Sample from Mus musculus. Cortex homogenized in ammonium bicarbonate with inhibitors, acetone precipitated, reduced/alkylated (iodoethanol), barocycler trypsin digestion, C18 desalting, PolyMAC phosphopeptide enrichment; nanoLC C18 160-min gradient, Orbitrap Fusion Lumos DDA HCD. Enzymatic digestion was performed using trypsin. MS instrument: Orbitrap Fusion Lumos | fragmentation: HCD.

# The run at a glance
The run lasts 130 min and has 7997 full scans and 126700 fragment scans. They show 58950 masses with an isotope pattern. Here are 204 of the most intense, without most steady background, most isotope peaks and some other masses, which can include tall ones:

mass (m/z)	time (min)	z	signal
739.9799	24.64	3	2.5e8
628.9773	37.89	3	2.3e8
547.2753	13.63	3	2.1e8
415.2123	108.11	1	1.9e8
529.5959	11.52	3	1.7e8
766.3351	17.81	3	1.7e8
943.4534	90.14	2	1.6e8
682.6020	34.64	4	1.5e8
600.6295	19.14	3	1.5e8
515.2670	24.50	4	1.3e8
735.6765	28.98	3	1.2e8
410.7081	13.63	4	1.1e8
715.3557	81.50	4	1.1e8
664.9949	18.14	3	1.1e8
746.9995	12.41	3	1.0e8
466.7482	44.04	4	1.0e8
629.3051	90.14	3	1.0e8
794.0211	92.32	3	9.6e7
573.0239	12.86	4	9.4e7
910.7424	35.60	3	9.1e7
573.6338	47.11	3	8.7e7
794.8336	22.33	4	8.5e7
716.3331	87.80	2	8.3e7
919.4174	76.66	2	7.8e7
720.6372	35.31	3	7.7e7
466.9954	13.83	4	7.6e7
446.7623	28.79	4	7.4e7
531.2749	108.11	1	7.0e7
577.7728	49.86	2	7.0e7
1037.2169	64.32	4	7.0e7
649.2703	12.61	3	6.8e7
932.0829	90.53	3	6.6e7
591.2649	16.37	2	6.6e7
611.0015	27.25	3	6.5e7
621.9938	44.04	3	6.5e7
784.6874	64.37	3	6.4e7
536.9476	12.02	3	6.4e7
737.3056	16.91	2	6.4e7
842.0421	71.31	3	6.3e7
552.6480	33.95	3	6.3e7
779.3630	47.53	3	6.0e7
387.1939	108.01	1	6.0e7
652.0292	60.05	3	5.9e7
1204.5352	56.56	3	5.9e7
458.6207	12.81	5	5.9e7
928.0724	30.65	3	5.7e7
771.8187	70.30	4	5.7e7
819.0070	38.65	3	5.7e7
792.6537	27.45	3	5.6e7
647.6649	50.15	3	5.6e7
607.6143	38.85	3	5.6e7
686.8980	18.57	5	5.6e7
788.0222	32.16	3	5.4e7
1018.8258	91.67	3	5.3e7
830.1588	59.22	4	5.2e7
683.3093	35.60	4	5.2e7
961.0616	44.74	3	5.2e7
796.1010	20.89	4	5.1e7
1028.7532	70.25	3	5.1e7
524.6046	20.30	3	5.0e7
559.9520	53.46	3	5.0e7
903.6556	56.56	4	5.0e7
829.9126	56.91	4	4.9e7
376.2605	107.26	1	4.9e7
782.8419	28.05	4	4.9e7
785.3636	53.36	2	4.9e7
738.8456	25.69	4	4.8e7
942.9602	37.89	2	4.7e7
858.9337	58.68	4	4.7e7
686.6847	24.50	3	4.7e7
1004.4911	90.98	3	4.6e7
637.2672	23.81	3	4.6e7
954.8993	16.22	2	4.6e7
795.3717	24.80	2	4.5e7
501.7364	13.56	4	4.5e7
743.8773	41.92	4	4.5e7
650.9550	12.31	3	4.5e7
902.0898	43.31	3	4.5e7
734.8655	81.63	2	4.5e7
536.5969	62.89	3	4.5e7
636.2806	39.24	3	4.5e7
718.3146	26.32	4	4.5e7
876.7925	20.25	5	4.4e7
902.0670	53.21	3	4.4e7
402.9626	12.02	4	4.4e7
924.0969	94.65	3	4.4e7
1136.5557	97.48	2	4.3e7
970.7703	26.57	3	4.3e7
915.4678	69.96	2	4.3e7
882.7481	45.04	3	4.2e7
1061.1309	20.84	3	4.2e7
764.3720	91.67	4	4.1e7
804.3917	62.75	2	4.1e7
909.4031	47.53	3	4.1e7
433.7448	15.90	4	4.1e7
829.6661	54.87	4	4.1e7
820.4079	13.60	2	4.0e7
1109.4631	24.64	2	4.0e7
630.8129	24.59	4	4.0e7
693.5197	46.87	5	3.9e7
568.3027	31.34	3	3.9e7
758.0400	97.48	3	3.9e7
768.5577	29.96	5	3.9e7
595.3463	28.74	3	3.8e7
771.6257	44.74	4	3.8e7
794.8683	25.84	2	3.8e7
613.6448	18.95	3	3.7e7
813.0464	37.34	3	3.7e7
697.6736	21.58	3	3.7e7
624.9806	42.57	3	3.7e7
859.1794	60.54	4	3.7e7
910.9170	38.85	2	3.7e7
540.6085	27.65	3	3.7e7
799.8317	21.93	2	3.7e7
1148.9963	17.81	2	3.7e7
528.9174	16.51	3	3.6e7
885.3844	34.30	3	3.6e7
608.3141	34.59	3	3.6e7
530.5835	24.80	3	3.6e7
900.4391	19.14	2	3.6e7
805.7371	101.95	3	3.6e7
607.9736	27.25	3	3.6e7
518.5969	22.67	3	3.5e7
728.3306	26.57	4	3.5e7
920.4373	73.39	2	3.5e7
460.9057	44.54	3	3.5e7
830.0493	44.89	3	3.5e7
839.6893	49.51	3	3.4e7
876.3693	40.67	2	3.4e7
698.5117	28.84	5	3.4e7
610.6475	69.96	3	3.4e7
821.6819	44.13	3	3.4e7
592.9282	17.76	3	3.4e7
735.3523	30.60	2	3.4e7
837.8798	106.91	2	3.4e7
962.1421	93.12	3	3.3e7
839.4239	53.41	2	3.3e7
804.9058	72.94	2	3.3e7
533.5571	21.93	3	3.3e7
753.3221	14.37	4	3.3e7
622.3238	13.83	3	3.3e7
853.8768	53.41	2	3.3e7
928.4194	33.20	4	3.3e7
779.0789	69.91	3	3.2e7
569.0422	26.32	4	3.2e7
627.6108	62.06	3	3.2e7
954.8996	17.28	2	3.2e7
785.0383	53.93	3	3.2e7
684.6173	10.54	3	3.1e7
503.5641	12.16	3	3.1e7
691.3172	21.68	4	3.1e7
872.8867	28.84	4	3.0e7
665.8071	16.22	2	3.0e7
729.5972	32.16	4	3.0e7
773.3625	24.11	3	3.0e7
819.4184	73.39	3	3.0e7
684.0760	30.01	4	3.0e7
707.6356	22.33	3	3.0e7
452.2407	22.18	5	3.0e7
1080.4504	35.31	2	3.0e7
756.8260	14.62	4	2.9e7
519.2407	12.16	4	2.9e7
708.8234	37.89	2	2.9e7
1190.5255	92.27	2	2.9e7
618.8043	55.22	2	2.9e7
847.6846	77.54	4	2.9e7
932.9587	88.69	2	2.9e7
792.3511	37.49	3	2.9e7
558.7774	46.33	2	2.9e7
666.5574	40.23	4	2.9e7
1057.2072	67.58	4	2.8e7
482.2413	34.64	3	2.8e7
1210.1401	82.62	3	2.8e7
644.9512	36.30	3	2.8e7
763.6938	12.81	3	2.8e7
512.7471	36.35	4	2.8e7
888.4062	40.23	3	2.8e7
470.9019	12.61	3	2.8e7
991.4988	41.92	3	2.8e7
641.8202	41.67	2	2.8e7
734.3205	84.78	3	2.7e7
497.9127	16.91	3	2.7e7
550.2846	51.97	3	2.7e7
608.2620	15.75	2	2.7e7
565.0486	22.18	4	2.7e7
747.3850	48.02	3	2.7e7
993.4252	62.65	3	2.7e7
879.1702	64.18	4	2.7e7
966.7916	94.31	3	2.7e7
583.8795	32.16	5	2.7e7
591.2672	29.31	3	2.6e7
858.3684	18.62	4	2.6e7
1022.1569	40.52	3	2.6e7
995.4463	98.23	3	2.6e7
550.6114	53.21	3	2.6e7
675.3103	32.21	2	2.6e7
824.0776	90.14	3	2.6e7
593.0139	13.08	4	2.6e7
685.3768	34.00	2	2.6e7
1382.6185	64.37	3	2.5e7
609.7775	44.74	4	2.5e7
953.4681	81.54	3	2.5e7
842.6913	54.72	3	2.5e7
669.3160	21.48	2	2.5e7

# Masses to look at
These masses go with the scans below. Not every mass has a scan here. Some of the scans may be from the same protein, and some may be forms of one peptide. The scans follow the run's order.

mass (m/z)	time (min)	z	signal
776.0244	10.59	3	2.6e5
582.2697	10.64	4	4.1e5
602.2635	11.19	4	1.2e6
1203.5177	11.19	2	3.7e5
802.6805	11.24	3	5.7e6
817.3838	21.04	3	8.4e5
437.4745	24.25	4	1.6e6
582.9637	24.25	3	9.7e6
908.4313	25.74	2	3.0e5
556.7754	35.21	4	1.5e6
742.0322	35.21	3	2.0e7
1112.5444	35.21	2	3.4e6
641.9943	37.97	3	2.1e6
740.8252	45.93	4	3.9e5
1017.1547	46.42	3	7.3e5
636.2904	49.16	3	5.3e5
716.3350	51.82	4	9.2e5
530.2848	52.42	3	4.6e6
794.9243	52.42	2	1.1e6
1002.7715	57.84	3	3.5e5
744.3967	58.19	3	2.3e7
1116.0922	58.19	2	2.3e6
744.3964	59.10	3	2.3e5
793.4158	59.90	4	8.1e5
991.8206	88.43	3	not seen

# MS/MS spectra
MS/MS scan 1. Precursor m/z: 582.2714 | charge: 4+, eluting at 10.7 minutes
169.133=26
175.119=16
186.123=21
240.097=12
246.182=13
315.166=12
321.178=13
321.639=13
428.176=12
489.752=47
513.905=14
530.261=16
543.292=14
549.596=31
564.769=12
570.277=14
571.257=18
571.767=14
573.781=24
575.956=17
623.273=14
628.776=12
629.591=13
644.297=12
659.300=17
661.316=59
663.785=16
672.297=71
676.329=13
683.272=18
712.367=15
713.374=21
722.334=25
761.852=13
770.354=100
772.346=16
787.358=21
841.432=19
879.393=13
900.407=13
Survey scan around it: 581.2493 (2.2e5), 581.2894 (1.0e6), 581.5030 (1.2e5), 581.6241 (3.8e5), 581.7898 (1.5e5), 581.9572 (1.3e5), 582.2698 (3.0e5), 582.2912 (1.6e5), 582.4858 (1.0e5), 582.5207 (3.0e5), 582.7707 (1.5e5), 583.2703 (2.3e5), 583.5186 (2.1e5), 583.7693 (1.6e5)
Ranked matches:
  GKESQEQPVSDSHQQPNESSK (99%)
Fragment ions: 186.123 b2, 315.166 b3, 321.178 y3, 321.639 b6-NH3++, 428.176 int(PNES), 513.905 y14+++, 530.261 b5, 571.257 y10++, 628.776 y11++, 644.297 y6-NH3, 659.300 b6, 661.316 y6, 663.785 y12-NH3++, 672.297 y12++, 761.852 y14-NH3++, 770.354 y14++, 772.346 y7-NH3, 787.358 b7, 900.407 y8-NH3

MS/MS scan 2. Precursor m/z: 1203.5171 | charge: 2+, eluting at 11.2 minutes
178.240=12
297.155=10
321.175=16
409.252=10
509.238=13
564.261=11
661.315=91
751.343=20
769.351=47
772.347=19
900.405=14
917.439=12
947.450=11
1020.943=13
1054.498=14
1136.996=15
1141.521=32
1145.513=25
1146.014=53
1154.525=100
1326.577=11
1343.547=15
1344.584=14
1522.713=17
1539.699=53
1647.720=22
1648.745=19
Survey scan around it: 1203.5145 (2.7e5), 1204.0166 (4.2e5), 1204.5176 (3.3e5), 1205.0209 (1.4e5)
Ranked matches:
  GKES(+79.97)QEQPVSDSHQQPNESSK (90%)
Fragment ions: 297.155 b3-H2O, 321.175 y3, 564.261 y5, 661.315 y6, 769.351 b7-H3PO4, 772.347 y7-NH3, 900.405 y8-NH3, 917.439 y8, 1054.498 y9, 1141.521 y10, 1154.525 prec-H3PO4++, 1539.699 y14, 1647.720 b15-H3PO4

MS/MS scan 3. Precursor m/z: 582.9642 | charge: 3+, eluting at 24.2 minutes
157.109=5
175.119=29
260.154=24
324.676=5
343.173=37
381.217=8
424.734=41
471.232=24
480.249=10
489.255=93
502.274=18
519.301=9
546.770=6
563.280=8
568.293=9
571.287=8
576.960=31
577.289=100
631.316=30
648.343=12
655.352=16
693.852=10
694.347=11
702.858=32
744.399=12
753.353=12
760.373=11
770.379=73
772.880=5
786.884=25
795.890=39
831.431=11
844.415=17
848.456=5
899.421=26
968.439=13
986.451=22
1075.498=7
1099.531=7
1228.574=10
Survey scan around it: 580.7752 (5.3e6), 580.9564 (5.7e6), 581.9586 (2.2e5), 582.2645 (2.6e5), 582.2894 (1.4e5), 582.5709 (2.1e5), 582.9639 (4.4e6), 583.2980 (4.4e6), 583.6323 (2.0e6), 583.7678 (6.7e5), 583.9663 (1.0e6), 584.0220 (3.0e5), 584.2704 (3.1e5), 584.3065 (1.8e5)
Ranked matches:
  RADQLADESLESTRR (99%)
Fragment ions: 157.109 y1-H2O, 175.119 y1, 260.154 y4++, 324.676 y5++, 343.173 b3, 381.217 y6++, 424.734 y7++, 471.232 b4, 480.249 y8-H2O++, 489.255 y8++, 502.274 y4-NH3, 519.301 y4, 546.770 y9++, 576.960 prec-H2O+++, 577.289 prec-NH3+++, 631.316 y5-NH3, 648.343 y5, 655.352 b6, 693.852 y12-H2O++, 694.347 y12-NH3++, 702.858 y12++, 744.399 y6-NH3, 753.353 b7-NH3, 760.373 y13++, 770.379 b7, 786.884 b14++, 795.890 y14++, 831.431 y7-NH3, 848.456 y7, 899.421 b8, 968.439 b9-H2O, 986.451 b9, 1075.498 y9-NH3, 1099.531 b10, 1228.574 b11

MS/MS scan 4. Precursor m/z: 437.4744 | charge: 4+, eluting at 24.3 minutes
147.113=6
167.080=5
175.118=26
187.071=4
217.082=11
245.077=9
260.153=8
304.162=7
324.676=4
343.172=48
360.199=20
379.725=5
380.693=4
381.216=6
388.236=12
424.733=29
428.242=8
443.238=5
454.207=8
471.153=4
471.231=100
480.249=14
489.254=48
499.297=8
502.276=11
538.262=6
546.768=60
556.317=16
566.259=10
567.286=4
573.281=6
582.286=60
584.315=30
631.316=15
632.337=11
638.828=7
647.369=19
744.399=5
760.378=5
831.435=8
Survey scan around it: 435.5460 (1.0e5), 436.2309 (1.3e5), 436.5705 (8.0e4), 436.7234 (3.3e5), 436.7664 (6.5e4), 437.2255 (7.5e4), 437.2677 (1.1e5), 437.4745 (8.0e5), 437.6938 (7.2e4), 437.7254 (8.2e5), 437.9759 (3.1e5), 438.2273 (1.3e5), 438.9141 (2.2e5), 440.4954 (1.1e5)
Same neutral mass as scan 3, in a different charge state and at about the same time. The peaks in common include scan 3's y1, y4++, y5++, y6++, y7++, y8++, y9++ and y13++.
Ranked matches:
  RADQLADESLESTRR (99%)
Fragment ions: 175.118 y1, 187.071 int(AD), 217.082 int(ES), 245.077 int(DE), 260.153 y4++, 324.676 y5++, 343.172 b3, 381.216 y6++, 424.733 y7++, 443.238 a4, 454.207 b4-NH3, 471.231 b4, 480.249 y8-H2O++, 489.254 y8++, 502.276 y4-NH3, 546.768 y9++, 556.317 a5, 567.286 b5-NH3, 573.281 y10-H2O++, 582.286 y10++, 584.315 b5, 631.316 y5-NH3, 638.828 y11++, 744.399 y6-NH3, 760.378 y13++, 831.435 y7-NH3

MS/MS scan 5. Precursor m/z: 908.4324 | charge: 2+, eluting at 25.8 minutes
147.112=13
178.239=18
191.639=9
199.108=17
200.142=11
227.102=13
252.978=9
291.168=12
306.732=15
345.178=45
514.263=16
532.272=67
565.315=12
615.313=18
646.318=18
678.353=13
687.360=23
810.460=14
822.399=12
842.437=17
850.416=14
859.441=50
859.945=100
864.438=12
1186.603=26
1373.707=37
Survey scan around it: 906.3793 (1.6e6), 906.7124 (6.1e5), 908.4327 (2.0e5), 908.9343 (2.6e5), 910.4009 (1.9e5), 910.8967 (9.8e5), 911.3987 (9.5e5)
Ranked matches:
  KTDPEFSGKLT(+79.97)PGSSGK (85%)
  anything else (15%)
Fragment ions: 147.112 y1, 199.108 int(PE-CO), 227.102 int(PE), 291.168 y3, 345.178 b3, 514.263 y6-H2O, 532.272 y6, 615.313 y7-H3PO4, 646.318 int(PEFSGK), 687.360 y14-H3PO4++, 859.441 prec-H3PO4++, 859.945 prec-H3PO4++ iso1, 1186.603 b11-H3PO4, 1373.707 y14-H3PO4

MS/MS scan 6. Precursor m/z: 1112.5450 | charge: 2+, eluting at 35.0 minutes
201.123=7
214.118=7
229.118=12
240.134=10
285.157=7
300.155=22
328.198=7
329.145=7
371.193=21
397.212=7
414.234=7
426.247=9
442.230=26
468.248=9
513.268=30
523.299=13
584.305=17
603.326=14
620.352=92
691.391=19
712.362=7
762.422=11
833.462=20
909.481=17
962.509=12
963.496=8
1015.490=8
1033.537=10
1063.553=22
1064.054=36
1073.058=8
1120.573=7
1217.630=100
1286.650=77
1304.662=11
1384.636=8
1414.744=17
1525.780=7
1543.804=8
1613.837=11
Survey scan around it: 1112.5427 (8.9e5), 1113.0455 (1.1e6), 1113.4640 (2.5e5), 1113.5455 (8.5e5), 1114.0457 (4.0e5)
Ranked matches:
  DLAAAAAQKS(+79.97)PSAEAAAPPPGPR (99%)
Fragment ions: 201.123 a2, 214.118 int(AAA), 229.118 b2, 240.134 int(AAP), 285.157 int(AAAA), 300.155 b3, 328.198 int(AQK), 371.193 b4, 414.234 a5, 426.247 y4, 442.230 b5, 513.268 b6, 523.299 y5, 584.305 b7, 603.326 y6-NH3, 620.352 y6, 691.391 y7, 712.362 b8, 762.422 y8, 833.462 y9, 909.481 b10-H3PO4, 962.509 y10, 1033.537 y11, 1063.553 prec-H3PO4++, 1064.054 prec-H3PO4++ iso1, 1120.573 y12, 1217.630 y13, 1286.650 y14-H3PO4, 1384.636 y14, 1414.744 y15-H3PO4, 1613.837 y17-H3PO4

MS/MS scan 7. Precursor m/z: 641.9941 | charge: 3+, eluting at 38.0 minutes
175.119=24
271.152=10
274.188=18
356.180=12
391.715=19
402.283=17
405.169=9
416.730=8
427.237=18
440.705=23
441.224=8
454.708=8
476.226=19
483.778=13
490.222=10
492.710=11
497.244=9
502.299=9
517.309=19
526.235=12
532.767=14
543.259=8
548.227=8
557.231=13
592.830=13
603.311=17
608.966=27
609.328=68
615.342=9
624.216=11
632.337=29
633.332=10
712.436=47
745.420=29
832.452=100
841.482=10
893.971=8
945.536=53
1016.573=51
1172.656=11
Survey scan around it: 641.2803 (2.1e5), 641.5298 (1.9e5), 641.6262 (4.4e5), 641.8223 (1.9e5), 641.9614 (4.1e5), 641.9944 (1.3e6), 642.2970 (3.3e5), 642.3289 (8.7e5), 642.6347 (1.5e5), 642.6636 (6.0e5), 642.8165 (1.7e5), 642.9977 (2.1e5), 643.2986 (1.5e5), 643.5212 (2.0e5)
Ranked matches:
  M(+15.99)KSVGILSPSY(+79.97)TLLYR (40%)
  M(+15.99)KSVGILSPSYT(+79.97)LLYR (35%)
  M(+15.99)KSVGILSPS(+79.97)YTLLYR (10%)
  anything else (15%)
Same sequence; the site is what is uncertain.
Fragment ions (top candidate): 175.119 y1, 416.730 b8++, 454.708 y6++, 609.328 prec-H3PO4+++, 632.337 b6, 745.420 b7, 832.452 b8

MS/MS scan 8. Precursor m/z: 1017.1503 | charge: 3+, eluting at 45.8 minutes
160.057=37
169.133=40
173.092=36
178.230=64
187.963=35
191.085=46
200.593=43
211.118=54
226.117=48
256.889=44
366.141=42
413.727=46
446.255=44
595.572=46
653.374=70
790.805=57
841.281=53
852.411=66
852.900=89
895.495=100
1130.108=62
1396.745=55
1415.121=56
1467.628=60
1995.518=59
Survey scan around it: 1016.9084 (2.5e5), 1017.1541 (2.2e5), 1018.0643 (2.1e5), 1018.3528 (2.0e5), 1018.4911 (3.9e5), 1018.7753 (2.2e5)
Ranked matches: unidentified

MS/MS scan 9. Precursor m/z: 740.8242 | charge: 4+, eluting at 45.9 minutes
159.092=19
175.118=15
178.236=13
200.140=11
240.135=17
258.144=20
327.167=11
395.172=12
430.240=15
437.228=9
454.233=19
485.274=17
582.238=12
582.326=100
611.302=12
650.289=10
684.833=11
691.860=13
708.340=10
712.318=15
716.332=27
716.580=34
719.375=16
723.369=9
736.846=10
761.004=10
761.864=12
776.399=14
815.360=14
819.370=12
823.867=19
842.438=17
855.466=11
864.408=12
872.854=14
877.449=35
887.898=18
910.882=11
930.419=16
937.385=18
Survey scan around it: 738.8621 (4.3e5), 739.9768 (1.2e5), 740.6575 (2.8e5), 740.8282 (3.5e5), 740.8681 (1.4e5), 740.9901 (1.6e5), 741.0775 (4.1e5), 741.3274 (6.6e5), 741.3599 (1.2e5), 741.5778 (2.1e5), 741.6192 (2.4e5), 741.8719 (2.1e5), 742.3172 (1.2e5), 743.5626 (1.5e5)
Ranked matches:
  KES(+79.97)LSESRDLDGS(+79.97)YDQLTGHPPGPSK (40%)
  KESLS(+79.97)ESRDLDGS(+79.97)YDQLTGHPPGPSK (20%)
  KESLSES(+79.97)RDLDGS(+79.97)YDQLTGHPPGPSK (20%)
  anything else (20%)
Same sequence; the site is what is uncertain.
Fragment ions (top candidate): 240.135 b2-H2O, 258.144 b2, 327.167 b3-H3PO4, 485.274 y5, 582.326 y6, 716.332 prec-H3PO4++++, 716.580 prec-H3PO4++++ iso1, 719.375 y7, 761.864 y15-H3PO4++, 776.399 y8, 819.370 y16-H3PO4++, 872.854 b15-H3PO4++, 877.449 y9

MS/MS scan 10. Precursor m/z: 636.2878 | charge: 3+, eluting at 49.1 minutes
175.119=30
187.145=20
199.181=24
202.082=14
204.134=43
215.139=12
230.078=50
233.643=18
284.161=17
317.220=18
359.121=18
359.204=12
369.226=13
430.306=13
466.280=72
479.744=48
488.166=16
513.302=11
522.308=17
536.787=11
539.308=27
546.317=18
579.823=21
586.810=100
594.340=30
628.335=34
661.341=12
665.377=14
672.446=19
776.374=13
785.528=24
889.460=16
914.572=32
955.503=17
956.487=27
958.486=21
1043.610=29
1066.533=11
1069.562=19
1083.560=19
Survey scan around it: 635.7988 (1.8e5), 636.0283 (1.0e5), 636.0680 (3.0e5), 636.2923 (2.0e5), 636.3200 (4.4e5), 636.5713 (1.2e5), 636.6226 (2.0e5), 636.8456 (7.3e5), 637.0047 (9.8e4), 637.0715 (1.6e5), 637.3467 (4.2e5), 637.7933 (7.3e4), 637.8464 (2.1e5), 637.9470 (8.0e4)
Ranked matches:
  DNFTKAPS(+79.97)WDAGAPPPR (75%)
  DNFT(+79.97)KAPSWDAGAPPPR (15%)
Same sequence; the site is what is uncertain.
Fragment ions (top candidate): 175.119 y1, 202.082 a2, 230.078 b2, 233.643 y4++, 369.226 y3, 466.280 y4, 594.340 y6, 665.377 y7

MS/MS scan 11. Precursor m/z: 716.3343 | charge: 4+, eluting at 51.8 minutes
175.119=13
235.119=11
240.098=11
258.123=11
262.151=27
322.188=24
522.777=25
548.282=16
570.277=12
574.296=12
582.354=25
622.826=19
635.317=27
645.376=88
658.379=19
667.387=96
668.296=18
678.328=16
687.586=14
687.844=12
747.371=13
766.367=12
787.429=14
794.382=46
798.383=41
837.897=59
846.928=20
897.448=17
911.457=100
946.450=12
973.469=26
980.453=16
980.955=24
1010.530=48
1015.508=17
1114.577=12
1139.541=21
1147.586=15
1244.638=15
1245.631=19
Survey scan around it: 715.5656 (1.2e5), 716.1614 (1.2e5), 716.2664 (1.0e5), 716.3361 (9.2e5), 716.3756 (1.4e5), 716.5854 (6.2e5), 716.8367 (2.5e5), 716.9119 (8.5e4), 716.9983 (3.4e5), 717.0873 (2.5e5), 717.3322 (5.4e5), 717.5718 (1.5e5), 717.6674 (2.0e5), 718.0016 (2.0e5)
Ranked matches:
  KKNVTESS(+79.97)SFSGGDNPHVLYSPEFR (50%)
  KKNVTESSS(+79.97)FSGGDNPHVLYSPEFR (25%)
  KKNVTES(+79.97)SSFSGGDNPHVLYSPEFR (10%)
  KKNVT(+79.97)ESSSFSGGDNPHVLYSPEFR (5%)
Same sequence; the site is what is uncertain.
Fragment ions (top candidate): 175.119 y1, 235.119 int(PH), 322.188 y2, 548.282 y4, 574.296 y9++, 622.826 y10++, 635.317 y5, 787.429 b7, 794.382 y14++, 798.383 y6, 837.897 y15++, 911.457 y7, 1010.530 y8, 1147.586 y9, 1244.638 y10, 1245.631 y10 iso1

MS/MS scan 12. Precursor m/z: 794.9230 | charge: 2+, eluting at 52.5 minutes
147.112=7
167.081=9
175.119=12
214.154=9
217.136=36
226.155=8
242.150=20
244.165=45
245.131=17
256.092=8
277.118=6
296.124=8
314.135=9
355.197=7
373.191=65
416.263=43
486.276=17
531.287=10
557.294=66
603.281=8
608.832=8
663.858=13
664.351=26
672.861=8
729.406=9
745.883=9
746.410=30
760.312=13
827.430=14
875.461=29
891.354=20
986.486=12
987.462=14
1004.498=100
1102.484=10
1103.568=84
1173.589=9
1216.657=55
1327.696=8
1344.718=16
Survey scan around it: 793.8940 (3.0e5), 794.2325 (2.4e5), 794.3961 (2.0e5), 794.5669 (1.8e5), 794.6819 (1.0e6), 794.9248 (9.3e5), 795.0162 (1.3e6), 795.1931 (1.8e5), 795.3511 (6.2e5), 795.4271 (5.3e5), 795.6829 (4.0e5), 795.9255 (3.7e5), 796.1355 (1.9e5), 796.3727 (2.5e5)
Ranked matches:
  MLQLVEESKDAGIR (99%)
Fragment ions: 175.119 y1, 214.154 int(LQ-CO), 217.136 a2, 242.150 int(LQ), 245.131 b2, 373.191 b3, 416.263 y4, 486.276 b4, 531.287 y5, 608.832 y11++, 663.858 y12-H2O++, 664.351 y12-NH3++, 672.861 y12++, 729.406 y13++, 746.410 y7, 875.461 y8, 986.486 y9-H2O, 987.462 y9-NH3, 1004.498 y9, 1103.568 y10, 1173.589 b10, 1216.657 y11, 1327.696 y12-NH3, 1344.718 y12
Looks chimeric with: DSAQKDDMIFEDC(+57.02)GNVPSEPK, 3+, precursor 794.68. Ions: 147.112 y1, 244.165 y2, 557.294 y5, 760.312 b7, 827.430 y8, 891.354 b8, 1102.484 y10

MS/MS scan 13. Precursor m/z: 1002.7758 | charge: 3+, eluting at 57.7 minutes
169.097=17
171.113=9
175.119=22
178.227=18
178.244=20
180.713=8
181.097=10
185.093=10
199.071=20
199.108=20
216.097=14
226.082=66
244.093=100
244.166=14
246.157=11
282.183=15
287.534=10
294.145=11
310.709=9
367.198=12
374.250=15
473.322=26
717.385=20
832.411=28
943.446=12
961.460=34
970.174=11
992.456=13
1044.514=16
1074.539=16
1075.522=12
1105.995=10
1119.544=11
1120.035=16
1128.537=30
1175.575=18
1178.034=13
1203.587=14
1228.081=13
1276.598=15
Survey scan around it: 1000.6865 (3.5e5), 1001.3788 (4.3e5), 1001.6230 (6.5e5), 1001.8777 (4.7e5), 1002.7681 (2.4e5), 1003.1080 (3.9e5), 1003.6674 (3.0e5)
Ranked matches:
  ENIPT(+79.97)PALESTES(+79.97)SNTTIEDEDVKAR (20%)
  ENIPT(+79.97)PALESTESS(+79.97)NTTIEDEDVKAR (20%)
  ENIPT(+79.97)PALES(+79.97)TESSNTTIEDEDVKAR (15%)
  ENIPT(+79.97)PALEST(+79.97)ESSNTTIEDEDVKAR (10%)
  anything else (35%)
Same sequence; the site is what is uncertain.
Fragment ions (top candidate): 169.097 int(PA), 175.119 y1, 216.097 a2, 226.082 b2-H2O, 244.093 b2, 246.157 y2, 282.183 int(PAL), 374.250 y3, 473.322 y4, 717.385 y6, 832.411 y7, 943.446 y8-H2O, 961.460 y8, 1074.539 y9, 1175.575 y10, 1178.034 y21-NH3++, 1276.598 y23-H3PO4++

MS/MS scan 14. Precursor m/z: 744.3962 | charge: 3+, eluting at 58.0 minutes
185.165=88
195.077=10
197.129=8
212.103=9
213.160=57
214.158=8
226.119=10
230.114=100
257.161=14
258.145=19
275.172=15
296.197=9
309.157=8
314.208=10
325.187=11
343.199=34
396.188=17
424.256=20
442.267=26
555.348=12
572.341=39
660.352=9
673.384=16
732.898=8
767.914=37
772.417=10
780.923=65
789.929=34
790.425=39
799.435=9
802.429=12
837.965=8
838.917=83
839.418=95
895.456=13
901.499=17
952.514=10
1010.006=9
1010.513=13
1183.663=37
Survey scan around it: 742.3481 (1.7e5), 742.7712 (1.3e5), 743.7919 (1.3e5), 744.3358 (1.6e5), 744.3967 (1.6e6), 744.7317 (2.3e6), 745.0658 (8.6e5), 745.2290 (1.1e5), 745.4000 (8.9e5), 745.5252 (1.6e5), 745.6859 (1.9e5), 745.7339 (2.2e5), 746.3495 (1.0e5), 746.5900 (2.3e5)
Ranked matches:
  VITQIPGATS(+79.97)PGKVETPSLQK (90%)
  VITQIPGAT(+79.97)SPGKVETPSLQK (10%)
Same sequence; the site is what is uncertain.
Fragment ions (top candidate): 185.165 a2, 212.103 int(TQ-H2O), 213.160 b2, 226.119 int(PGA), 230.114 int(TQ), 257.161 y2-H2O, 258.145 y2-NH3, 275.172 y2, 296.197 b3-H2O, 314.208 b3, 325.187 int(ITQ-H2O), 343.199 int(ITQ), 424.256 b4-H2O, 442.267 b4, 555.348 b5, 572.341 y5, 673.384 y6, 789.929 y16-H3PO4++, 790.425 y16-H3PO4++ iso1, 802.429 y7, 838.917 y16++, 839.418 y16++ iso1, 895.456 y17++, 901.499 y8, 1010.006 y19++, 1010.513 y19++ iso1, 1183.663 y11

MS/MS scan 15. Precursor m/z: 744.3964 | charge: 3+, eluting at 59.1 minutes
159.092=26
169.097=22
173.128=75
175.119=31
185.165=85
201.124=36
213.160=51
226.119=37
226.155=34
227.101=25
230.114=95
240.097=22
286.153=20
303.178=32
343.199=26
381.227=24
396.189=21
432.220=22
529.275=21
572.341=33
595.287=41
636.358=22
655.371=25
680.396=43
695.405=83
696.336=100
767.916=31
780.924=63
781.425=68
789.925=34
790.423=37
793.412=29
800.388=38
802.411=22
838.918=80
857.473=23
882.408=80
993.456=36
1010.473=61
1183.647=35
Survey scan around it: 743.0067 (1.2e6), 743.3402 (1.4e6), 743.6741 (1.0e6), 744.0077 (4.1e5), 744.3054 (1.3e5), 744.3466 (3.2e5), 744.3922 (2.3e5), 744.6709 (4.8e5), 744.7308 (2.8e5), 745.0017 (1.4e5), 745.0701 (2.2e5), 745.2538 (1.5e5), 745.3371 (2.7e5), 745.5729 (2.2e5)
The same precursor as scan 14. A modification may sit on another residue here, which would move the fragments between the two sites. Recurring here: scan 14's b2, y5 and y16++.
Ranked matches:
  VITQIPGATSPGKVET(+79.97)PSLQK (75%)
  VITQIPGATS(+79.97)PGKVETPSLQK (5%)
  anything else (20%)
Same sequence; the site is what is uncertain.
Fragment ions (top candidate): 185.165 a2, 213.160 b2, 226.119 int(PGA), 230.114 int(GAT), 343.199 int(ITQ), 572.341 y5, 655.371 y6-H3PO4, 781.425 b16-H3PO4++, 789.925 y16-H3PO4++, 790.423 y16-H3PO4++ iso1, 838.918 y16++, 882.408 y7
Looks chimeric with: TVNDLEDSYGQQWTYEQR, 3+, precursor 744.67. Ions: 175.119 y1, 201.124 b2, 303.178 y2, 432.220 y3, 595.287 y4, 696.336 y5, 1010.473 y7

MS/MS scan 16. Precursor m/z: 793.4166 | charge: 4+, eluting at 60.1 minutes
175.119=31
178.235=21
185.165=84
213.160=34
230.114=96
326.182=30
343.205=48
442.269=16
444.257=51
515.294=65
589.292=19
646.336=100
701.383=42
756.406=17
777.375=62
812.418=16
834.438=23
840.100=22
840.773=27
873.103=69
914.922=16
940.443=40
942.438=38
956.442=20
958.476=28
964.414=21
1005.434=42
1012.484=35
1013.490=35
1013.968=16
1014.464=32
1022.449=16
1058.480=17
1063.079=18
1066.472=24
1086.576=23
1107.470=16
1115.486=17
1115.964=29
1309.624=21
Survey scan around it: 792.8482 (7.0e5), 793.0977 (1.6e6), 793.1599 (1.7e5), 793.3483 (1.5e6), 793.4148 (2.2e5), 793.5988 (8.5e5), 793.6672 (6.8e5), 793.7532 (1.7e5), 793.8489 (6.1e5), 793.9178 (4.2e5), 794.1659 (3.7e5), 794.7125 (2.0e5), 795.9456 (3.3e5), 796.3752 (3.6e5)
Ranked matches:
  VITQIPGATS(+79.97)PGKVETPSLQKEQPQLSEK (40%)
  VITQIPGATSPGKVET(+79.97)PSLQKEQPQLSEK (15%)
  VITQIPGAT(+79.97)SPGKVETPSLQKEQPQLSEK (5%)
  anything else (40%)
Same sequence; the site is what is uncertain.
Fragment ions (top candidate): 185.165 a2, 213.160 b2, 442.269 b4, 701.383 y6, 756.406 y13++, 812.418 y7-NH3, 958.476 y8, 1086.576 y9

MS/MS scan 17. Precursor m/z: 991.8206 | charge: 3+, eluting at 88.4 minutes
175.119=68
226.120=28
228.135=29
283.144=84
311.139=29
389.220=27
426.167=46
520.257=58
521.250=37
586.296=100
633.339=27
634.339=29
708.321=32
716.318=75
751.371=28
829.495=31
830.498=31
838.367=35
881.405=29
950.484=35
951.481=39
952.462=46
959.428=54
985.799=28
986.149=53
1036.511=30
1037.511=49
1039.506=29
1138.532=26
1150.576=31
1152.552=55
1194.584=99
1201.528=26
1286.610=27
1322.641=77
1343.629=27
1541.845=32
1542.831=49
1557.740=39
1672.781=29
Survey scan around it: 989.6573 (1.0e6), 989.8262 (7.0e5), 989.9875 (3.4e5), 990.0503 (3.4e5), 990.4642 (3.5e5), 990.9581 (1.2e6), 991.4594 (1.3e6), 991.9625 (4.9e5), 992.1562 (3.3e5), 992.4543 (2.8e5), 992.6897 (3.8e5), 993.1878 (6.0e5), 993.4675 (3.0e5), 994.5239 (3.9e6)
Ranked matches:
  RVTNDARENEMDEN(+0.98)LEQVSGIIGNLR (85%)
  anything else (15%)
Fragment ions: 175.119 y1, 228.135 int(QV), 520.257 b9-NH3++, 586.296 b5, 716.318 b12++, 829.495 y8, 830.498 y8 iso1, 838.367 b14++, 950.484 y17-H2O++, 959.428 b16++, 985.799 prec-H2O+++, 986.149 prec-NH3+++, 1039.506 b9-NH3, 1194.584 y21++, 1201.528 b21++, 1286.610 b23++, 1343.629 b24++, 1542.831 y14

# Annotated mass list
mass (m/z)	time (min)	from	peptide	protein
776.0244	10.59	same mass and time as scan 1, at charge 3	GKESQEQPVSDSHQQPNESSK	Sparcl1
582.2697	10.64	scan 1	GKESQEQPVSDSHQQPNESSK	Sparcl1
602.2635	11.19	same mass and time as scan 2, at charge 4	GKES(+79.97)QEQPVSDSHQQPNESSK	Sparcl1
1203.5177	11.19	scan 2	GKES(+79.97)QEQPVSDSHQQPNESSK	Sparcl1
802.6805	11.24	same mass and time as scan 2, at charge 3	GKES(+79.97)QEQPVSDSHQQPNESSK	Sparcl1
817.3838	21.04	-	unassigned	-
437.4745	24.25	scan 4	RADQLADESLESTRR	Snap25
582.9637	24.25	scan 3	RADQLADESLESTRR	Snap25
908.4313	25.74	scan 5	KTDPEFSGKLT(+79.97)PGSSGK	Gprin1
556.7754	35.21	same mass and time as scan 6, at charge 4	DLAAAAAQKS(+79.97)PSAEAAAPPPGPR	Gprin1
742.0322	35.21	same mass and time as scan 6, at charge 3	DLAAAAAQKS(+79.97)PSAEAAAPPPGPR	Gprin1
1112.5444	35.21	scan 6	DLAAAAAQKS(+79.97)PSAEAAAPPPGPR	Gprin1
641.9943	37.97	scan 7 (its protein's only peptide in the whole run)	M(+15.99)KSVGILSPSY(+79.97)TLLYR (site uncertain)	Dennd11 (rests on one peptide)
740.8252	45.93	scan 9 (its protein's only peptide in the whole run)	KES(+79.97)LSESRDLDGS(+79.97)YDQLTGHPPGPSK (only a guess)	Kcnip2, if the peptide is right (rests on one peptide)
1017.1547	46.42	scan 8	unassigned	-
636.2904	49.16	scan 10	DNFTKAPS(+79.97)WDAGAPPPR (site uncertain)	Gprin1
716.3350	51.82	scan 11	KKNVTESS(+79.97)SFSGGDNPHVLYSPEFR (site uncertain)	Mag
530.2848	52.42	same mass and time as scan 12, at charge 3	MLQLVEESKDAGIR	Snap25
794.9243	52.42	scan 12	MLQLVEESKDAGIR	Snap25
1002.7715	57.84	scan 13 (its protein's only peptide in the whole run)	ENIPT(+79.97)PALESTES(+79.97)SNTTIEDEDVKAR (only a guess)	a variant or close relative of Camk2d, if the peptide is right (rests on one peptide)
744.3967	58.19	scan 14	VITQIPGATS(+79.97)PGKVETPSLQK (site uncertain)	Gprin1
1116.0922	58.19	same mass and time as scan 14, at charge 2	VITQIPGATS(+79.97)PGKVETPSLQK (site uncertain)	Gprin1
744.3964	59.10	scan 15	VITQIPGATSPGKVET(+79.97)PSLQK (site uncertain)	Gprin1
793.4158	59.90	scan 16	VITQIPGATS(+79.97)PGKVETPSLQKEQPQLSEK (only a guess)	Gprin1, if the peptide is right
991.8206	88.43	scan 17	RVTNDARENEMDEN(+0.98)LEQVSGIIGNLR	Snap25

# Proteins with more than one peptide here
- Scans 3, 4, 12 and 17: 3 peptides of Synaptosomal-associated protein 25 (Snap25, P60879). These scans cover residues 17-45 and 136-161 of its 206 residues.
- Scans 5, 6, 10, 14 and 15: 4 peptides of G protein-regulated inducer of neurite outgrowth 1 (Gprin1, Q3UNH4). These scans cover residues 246-262, 567-587, 682-704 and 707-723 of its 932 residues. Scan 16 may belong here too.